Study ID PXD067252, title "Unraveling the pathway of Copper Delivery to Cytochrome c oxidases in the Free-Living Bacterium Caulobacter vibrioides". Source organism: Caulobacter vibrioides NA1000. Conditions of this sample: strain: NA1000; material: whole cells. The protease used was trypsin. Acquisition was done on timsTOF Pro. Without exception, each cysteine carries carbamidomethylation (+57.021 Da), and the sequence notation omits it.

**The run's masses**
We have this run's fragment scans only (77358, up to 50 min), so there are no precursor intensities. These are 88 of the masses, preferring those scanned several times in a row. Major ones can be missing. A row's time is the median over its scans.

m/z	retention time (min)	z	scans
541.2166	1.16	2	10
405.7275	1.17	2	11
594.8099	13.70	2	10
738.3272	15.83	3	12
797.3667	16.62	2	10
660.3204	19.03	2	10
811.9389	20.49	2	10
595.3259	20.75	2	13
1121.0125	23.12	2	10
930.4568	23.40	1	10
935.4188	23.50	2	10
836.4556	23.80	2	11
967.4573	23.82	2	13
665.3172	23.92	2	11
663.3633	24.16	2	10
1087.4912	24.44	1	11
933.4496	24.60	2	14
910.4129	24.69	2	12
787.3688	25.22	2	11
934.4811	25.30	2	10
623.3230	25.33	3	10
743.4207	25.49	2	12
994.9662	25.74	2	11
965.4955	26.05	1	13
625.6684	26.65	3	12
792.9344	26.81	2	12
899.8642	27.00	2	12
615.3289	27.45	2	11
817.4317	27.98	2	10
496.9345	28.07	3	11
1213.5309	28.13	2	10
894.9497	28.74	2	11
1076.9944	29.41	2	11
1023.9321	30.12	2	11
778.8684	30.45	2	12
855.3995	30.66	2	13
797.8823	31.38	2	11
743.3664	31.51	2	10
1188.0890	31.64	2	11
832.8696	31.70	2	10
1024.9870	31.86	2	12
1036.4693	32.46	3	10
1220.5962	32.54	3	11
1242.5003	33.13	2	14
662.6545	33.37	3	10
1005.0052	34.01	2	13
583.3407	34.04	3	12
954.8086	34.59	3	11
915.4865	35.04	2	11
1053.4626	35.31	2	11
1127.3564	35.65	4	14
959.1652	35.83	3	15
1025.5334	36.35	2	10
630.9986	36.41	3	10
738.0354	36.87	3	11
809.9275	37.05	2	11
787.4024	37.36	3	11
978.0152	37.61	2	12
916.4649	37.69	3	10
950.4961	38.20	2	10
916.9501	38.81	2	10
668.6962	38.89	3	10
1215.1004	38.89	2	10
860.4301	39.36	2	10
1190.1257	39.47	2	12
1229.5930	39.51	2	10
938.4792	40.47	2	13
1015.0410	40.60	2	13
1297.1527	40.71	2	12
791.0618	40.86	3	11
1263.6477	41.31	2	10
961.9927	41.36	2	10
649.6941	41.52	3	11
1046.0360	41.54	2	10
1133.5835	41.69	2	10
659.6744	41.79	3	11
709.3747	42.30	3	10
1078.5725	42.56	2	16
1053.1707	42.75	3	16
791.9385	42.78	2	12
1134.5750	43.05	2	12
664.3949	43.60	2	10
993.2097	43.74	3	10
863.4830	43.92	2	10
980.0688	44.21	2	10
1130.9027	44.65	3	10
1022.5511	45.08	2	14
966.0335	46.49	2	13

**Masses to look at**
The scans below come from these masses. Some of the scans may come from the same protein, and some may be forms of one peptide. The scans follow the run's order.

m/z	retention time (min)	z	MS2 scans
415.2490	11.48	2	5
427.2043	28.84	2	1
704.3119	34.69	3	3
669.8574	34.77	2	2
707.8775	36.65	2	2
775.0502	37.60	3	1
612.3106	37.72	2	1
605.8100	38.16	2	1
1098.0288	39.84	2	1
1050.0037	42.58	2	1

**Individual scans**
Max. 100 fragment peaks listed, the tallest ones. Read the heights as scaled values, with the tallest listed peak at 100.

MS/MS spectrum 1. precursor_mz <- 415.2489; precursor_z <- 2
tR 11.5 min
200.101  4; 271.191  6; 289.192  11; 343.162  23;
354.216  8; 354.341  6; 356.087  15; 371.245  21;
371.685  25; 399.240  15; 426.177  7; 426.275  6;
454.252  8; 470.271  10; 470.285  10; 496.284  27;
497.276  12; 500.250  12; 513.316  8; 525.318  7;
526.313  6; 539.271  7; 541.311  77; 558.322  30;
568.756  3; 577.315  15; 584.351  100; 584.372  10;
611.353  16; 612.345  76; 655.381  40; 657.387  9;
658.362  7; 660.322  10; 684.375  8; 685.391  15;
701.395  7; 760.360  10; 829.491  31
Interpretation: RLEAAAAK
Confidence: very likely
Alternatives: none close
Fragment matches:
289.19  y3
399.24  b3
470.27  b4
541.31  b5
612.35  b6
655.38  y7-H2O
371.25  a3
513.32  a5
584.35  a6
829.49  precursor
343.16  internal EAAA

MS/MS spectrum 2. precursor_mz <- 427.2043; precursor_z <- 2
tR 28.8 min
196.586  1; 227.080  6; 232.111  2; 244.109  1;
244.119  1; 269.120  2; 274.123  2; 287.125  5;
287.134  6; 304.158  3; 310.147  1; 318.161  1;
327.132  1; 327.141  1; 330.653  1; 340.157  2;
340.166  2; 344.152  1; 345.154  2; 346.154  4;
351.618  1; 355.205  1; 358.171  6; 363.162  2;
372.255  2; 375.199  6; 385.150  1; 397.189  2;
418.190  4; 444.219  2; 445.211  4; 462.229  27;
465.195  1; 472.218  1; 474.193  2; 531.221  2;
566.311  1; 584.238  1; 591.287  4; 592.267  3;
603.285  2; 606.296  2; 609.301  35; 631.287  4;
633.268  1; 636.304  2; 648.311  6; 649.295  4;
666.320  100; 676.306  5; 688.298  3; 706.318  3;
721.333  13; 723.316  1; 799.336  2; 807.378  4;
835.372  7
Interpretation: no confident match

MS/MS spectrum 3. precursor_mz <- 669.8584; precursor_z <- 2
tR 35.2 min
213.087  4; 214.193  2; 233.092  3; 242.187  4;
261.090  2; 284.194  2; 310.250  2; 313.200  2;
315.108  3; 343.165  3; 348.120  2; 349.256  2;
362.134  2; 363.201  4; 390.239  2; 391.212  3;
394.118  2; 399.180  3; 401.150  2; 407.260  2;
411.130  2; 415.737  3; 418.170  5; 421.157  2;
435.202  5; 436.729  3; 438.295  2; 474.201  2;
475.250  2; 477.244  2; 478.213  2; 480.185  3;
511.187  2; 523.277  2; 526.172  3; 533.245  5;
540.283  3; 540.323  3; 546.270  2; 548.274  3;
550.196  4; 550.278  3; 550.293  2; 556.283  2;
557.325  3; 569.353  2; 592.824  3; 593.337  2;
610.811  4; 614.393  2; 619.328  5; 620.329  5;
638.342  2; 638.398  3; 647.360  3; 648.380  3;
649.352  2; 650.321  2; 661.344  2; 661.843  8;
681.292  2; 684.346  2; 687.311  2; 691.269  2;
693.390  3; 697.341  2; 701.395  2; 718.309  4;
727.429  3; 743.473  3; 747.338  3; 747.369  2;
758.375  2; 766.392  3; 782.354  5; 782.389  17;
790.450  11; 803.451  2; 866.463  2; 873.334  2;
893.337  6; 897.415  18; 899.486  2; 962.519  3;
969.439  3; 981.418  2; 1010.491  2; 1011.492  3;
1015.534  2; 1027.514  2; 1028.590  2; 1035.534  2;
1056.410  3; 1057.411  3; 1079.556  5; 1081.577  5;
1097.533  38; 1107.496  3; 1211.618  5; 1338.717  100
Interpretation: KISLDYAIMER
Confidence: near certain
Alternatives: none close
Fragment matches:
435.20  y3
619.33  y5
782.39  y6
897.42  y7
1010.49  y8
1097.53  y9
242.19  b2
557.33  b5
418.17  y3-NH3
214.19  a2
661.34  precursor-NH3^2
1338.72  precursor
1011.49  y8 M+1

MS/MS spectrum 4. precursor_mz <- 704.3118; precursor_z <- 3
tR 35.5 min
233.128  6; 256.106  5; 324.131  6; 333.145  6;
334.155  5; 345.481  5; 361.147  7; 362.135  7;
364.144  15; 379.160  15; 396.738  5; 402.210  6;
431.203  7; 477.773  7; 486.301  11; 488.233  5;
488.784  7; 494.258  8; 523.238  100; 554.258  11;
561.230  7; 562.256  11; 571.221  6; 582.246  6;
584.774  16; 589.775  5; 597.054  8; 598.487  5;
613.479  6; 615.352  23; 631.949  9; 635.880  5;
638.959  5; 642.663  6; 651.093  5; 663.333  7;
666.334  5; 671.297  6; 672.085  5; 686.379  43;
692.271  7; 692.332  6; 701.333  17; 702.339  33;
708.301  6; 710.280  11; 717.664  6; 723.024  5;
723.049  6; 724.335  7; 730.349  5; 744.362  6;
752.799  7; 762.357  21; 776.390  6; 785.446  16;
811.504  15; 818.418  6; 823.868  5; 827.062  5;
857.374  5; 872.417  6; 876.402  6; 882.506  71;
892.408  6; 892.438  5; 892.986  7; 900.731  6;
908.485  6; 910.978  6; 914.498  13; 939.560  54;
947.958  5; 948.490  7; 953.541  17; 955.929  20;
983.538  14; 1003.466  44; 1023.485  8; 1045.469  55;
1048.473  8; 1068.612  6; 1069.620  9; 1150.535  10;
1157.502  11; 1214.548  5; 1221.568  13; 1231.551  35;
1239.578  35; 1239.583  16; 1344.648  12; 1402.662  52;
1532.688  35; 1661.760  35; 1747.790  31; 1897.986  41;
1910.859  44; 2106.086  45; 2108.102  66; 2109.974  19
Interpretation: AEYSQMGLWPGEAHYTDR
Confidence: near certain
Alternatives: none close
Fragment matches:
554.26  y4
762.36  y6
1045.47  y9
523.24  y9^2
1231.55  y10
1344.65  y11
701.33  y12^2
1532.69  y13
1747.79  y15
1910.86  y16
955.93  y16^2
364.14  b3
710.28  b6
692.33  y12-H2O^2
561.23  b5-H2O
692.27  b6-H2O
1048.47  b9-H2O
379.16  internal YSQ
488.23  internal MGLW

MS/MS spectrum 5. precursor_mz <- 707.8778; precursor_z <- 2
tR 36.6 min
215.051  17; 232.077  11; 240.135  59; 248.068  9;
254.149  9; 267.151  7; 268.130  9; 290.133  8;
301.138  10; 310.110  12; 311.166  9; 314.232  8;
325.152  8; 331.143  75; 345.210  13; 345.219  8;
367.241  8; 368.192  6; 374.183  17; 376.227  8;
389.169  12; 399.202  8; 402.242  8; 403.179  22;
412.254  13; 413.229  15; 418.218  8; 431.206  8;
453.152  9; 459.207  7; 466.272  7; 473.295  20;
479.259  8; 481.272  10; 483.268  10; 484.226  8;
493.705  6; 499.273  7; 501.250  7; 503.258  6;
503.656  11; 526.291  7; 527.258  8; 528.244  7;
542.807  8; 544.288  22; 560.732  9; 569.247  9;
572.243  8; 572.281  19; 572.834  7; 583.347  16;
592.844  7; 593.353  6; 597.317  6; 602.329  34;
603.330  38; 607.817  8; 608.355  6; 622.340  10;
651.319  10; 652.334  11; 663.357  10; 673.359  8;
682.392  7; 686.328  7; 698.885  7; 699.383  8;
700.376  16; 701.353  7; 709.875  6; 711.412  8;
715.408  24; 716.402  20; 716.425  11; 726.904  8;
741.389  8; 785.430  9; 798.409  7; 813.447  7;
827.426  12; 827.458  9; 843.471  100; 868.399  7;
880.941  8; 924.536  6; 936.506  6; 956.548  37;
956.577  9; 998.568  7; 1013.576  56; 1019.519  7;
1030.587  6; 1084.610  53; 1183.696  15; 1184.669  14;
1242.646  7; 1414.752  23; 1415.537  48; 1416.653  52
Interpretation: ACVAGLQLEAGIGR
Confidence: near certain
Alternatives: none close
Fragment matches:
345.22  y3
402.24  y4
602.33  y6
715.41  y7
843.47  y8
956.55  y9
1013.58  y10
1084.61  y11
542.81  y11^2
1183.70  y12
232.08  b2
331.14  b3
459.21  b5
572.28  b6
413.23  y8-H2O^2
583.35  y12-H2O^2
663.36  y13-H2O^2
431.21  a5
544.29  a6
698.89  precursor-H2O^2
1414.75  precursor
412.25  internal GLQL
699.38  precursor-H2O^2 M+1

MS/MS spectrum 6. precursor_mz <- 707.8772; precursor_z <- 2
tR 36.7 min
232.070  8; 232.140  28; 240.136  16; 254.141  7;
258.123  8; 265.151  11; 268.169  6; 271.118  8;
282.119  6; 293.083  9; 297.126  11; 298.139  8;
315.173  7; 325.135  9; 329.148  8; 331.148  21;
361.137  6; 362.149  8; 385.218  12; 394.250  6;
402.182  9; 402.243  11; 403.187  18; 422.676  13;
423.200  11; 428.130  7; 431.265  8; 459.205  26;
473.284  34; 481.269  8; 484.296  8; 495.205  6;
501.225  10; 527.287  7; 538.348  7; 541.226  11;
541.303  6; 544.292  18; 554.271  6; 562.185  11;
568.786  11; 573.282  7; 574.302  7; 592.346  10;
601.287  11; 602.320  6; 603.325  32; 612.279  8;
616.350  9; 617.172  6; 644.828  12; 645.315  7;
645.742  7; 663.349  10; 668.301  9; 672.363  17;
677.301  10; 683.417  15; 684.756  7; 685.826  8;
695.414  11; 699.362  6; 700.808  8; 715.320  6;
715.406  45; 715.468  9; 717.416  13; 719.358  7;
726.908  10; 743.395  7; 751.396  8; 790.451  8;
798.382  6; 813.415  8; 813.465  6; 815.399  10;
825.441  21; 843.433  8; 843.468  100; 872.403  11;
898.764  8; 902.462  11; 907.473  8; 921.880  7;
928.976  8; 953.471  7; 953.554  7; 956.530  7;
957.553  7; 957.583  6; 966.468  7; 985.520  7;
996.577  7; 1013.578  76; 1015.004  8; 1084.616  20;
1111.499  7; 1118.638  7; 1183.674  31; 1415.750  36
Same precursor as scan 5 and at about the same time. Recurring here: that scan's b5, y4, y6, y7, y8, y10, y11 and y12.
Interpretation: ACVAGLQLEAGIGR
Confidence: near certain
Alternatives: none close
Fragment matches:
232.14  y2
402.24  y4
473.28  y5
602.32  y6
715.41  y7
843.47  y8
1013.58  y10
1084.62  y11
1183.67  y12
592.35  y12^2
672.36  y13^2
232.07  b2
331.15  b3
402.18  b4
459.21  b5
813.42  b8
385.22  y4-NH3
663.35  y13-H2O^2
554.27  b6-H2O
699.36  precursor-NH3^2

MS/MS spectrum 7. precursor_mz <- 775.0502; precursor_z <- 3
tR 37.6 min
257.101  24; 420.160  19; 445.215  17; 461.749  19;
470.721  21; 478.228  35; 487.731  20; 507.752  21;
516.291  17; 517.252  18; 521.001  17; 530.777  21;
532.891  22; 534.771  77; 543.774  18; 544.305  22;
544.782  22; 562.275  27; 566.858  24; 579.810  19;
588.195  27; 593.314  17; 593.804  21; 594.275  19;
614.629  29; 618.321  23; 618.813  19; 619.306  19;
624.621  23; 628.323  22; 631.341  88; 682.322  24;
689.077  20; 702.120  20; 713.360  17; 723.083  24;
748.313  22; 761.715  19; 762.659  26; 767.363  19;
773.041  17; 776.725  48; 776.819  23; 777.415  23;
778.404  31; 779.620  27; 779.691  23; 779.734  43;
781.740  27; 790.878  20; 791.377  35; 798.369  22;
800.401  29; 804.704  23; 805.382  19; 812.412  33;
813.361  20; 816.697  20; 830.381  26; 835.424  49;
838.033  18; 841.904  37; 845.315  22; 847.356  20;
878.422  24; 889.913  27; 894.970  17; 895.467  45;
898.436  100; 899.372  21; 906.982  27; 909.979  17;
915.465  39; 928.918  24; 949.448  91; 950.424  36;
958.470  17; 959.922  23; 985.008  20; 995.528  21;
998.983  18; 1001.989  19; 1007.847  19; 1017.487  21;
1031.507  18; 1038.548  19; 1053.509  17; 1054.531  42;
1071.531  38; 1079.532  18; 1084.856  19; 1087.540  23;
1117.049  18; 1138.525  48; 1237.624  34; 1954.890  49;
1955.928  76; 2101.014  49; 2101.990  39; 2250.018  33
Interpretation: KSASPNGTETLVSTDGFDVELR
Confidence: very likely
Alternatives: none close
Fragment matches:
631.34  y5
778.40  y6
835.42  y7
1138.53  y10
1237.62  y11
619.31  y11^2
790.88  y14^2
1054.53  y20^2
543.77  b11^2
593.31  b12^2
517.25  y9-H2O^2
478.23  b10-H2O^2
534.77  b11-H2O^2
628.32  b13-NH3^2
791.38  y14^2 M+1

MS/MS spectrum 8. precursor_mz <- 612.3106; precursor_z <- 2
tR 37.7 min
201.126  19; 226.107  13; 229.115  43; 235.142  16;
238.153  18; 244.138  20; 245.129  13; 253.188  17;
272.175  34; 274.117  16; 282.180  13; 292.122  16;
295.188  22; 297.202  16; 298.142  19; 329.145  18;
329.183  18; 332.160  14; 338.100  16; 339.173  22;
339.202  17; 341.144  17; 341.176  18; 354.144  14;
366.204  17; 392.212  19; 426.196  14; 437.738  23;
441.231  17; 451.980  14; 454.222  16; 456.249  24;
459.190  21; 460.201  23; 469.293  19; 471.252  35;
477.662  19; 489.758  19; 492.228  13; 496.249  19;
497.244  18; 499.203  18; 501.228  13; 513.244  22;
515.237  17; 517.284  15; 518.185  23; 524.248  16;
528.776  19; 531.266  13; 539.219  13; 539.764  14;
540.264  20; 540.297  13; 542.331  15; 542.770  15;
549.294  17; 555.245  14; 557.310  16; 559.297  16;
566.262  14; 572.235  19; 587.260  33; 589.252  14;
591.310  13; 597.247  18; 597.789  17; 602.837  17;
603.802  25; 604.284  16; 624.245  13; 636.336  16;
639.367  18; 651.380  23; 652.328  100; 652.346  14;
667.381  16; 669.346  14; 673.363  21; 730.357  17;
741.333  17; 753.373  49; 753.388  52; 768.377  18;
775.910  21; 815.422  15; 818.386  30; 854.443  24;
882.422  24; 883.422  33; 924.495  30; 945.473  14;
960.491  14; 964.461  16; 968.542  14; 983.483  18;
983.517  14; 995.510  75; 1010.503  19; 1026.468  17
Interpretation: DLLETGVSDFK
Confidence: near certain
Alternatives: none close
Fragment matches:
496.25  y4
652.33  y6
753.37  y7
882.42  y8
995.51  y9
229.12  b2
471.25  b4
815.42  b8
201.13  a2
603.80  precursor-NH3^2

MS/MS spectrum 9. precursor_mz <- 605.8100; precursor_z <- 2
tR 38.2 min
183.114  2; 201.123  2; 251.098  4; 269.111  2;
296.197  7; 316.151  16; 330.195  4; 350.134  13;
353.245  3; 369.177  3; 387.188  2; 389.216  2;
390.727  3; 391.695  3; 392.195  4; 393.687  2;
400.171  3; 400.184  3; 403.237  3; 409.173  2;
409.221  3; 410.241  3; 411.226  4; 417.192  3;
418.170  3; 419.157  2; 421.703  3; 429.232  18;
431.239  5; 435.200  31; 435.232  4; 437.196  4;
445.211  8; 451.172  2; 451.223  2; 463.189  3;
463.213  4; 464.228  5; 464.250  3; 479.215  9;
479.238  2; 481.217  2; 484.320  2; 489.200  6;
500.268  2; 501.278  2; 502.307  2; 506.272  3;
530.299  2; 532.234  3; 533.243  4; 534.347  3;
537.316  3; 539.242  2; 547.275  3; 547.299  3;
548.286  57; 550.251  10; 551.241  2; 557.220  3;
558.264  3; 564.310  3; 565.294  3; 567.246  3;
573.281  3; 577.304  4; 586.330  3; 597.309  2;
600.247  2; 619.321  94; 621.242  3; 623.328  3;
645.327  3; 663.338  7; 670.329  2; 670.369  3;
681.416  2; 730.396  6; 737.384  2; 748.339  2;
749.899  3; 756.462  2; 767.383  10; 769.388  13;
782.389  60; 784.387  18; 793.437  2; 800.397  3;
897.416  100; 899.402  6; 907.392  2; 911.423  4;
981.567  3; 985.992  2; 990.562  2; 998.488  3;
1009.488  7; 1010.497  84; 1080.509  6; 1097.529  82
Against scan 3, this peptide measures about 128.10 Da lighter. Recurring here: scan 3's y3, y5, y6, y7, y8 and y9. Moved by the same mass: scan 3's b5 to 429.23 (b4 here).
Interpretation: ISLDYAIMER
Confidence: near certain
Alternatives: none close
Fragment matches:
435.20  y3
548.29  y4
619.32  y5
782.39  y6
391.70  y6^2
897.42  y7
1010.50  y8
1097.53  y9
201.12  b2
429.23  b4
663.34  b6
417.19  y3-H2O
418.17  y3-NH3
1080.51  y9-NH3
183.11  b2-H2O
296.20  b3-H2O
411.23  b4-H2O
645.33  b6-H2O
316.15  internal SLD
350.13  internal DYA
445.21  internal AIME
479.22  internal SLDY

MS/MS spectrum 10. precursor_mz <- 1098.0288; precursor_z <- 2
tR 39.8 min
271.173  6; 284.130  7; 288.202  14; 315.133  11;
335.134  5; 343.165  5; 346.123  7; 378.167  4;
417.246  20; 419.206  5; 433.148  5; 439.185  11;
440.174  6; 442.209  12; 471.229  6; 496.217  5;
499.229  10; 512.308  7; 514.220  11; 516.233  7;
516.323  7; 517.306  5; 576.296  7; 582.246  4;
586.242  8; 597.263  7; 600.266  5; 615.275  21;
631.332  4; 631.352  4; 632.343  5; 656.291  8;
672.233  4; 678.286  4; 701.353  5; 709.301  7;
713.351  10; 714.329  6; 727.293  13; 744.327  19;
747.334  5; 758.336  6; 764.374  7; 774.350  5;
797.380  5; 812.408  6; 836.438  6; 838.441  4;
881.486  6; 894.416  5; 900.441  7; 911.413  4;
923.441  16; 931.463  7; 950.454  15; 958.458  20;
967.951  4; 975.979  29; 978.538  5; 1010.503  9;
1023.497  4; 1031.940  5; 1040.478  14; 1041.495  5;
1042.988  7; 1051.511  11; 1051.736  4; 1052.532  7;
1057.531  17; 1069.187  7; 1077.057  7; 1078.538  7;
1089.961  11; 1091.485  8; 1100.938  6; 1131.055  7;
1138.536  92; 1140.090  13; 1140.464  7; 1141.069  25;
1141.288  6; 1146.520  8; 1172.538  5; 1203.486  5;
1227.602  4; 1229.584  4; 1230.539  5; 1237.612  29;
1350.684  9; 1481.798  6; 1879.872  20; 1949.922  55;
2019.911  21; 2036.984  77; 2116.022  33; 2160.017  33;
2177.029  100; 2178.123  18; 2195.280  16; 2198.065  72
Relative to scan 7, this peptide measures about 128.09 Da lighter. The peaks in common include scan 7's y5, y10 and y11.
Interpretation: SASPNGTETLVSTDGFDVELR
Confidence: near certain
Alternatives: none close
Fragment matches:
288.20  y2
417.25  y3
516.32  y4
631.33  y5
950.45  y8
1051.51  y9
1138.54  y10
1237.61  y11
1350.68  y12
1949.92  y18
2036.98  y19
343.17  b4
514.22  b6
615.28  b7
744.33  b8
958.46  b10
1057.53  b11
271.17  y2-NH3
2019.91  y19-NH3
439.19  b5-H2O
440.17  b5-NH3
496.22  b6-H2O
597.26  b7-H2O
727.29  b8-NH3
1040.48  b11-NH3
1227.60  b13-H2O
600.27  internal PNGTET

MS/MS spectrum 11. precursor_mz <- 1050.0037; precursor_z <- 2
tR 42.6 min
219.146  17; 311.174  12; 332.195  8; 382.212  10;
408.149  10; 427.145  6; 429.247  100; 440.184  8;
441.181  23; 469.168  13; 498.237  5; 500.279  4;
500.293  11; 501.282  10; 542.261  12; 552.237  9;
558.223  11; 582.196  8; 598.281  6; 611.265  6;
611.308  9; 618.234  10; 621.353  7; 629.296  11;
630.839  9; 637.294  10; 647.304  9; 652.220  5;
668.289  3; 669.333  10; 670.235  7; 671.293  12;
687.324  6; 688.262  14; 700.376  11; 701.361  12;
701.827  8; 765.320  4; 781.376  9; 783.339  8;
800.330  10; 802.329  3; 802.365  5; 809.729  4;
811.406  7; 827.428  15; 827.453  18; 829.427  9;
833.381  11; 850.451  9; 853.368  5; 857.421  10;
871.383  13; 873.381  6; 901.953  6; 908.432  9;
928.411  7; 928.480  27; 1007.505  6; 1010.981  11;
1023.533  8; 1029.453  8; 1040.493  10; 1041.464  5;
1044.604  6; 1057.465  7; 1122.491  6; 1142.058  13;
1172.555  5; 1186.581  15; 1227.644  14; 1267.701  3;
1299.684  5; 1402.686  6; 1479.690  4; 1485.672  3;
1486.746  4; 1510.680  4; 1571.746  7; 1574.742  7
Interpretation: DGADQEALAWLTQQAAPNAK as its M+1 isotope
Confidence: toss-up
Alternatives: DGADQEALAWLTQQ(deam)AAPNAK, long shot
Either deamidation, or the instrument picked a heavier isotope.
Fragment matches for the first candidate:
332.20  y3
429.25  y4
500.28  y5
827.43  y8
928.48  y9
1227.64  y11
800.33  b8
871.38  b9
1057.47  b10
469.17  b5-H2O
670.24  b7-NH3
853.37  b9-H2O
1510.68  b14-NH3
1029.45  a10
1040.49  precursor-H2O^2
501.28  y5 M+1

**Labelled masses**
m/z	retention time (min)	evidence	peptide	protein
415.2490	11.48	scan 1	RLEAAAAK	rutA
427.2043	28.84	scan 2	unlabelled	-
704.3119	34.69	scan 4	AEYSQMGLWPGEAHYTDR	rutA
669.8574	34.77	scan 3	KISLDYAIMER	mannose-1-phosphate guanylyltransferase (A0A0H3CDV9)
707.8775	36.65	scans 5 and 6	ACVAGLQLEAGIGR	mannose-1-phosphate guanylyltransferase (A0A0H3CDV9)
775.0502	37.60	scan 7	KSASPNGTETLVSTDGFDVELR	mannose-1-phosphate guanylyltransferase (A0A0H3CDV9)
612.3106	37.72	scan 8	DLLETGVSDFK	rutA
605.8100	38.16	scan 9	ISLDYAIMER	mannose-1-phosphate guanylyltransferase (A0A0H3CDV9)
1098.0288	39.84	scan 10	SASPNGTETLVSTDGFDVELR	mannose-1-phosphate guanylyltransferase (A0A0H3CDV9)
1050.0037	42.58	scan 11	DGADQEALAWLTQQAAPNAK as its M+1 isotope (uncertain)	rutA, if the peptide is right

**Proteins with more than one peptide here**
- Scans 1, 4 and 8: 3 peptides of Pyrimidine monooxygenase RutA (rutA, B8H1Q4). These scans cover residues 123-140, 153-163 and 222-229 of its 354 residues. Scan 11 may belong here too.
- Scans 3, 5, 6, 7, 9 and 10: 5 peptides of mannose-1-phosphate guanylyltransferase (CCNA_03733, A0A0H3CDV9). These scans cover residues 222-235, 246-256 and 358-379 of its 436 residues.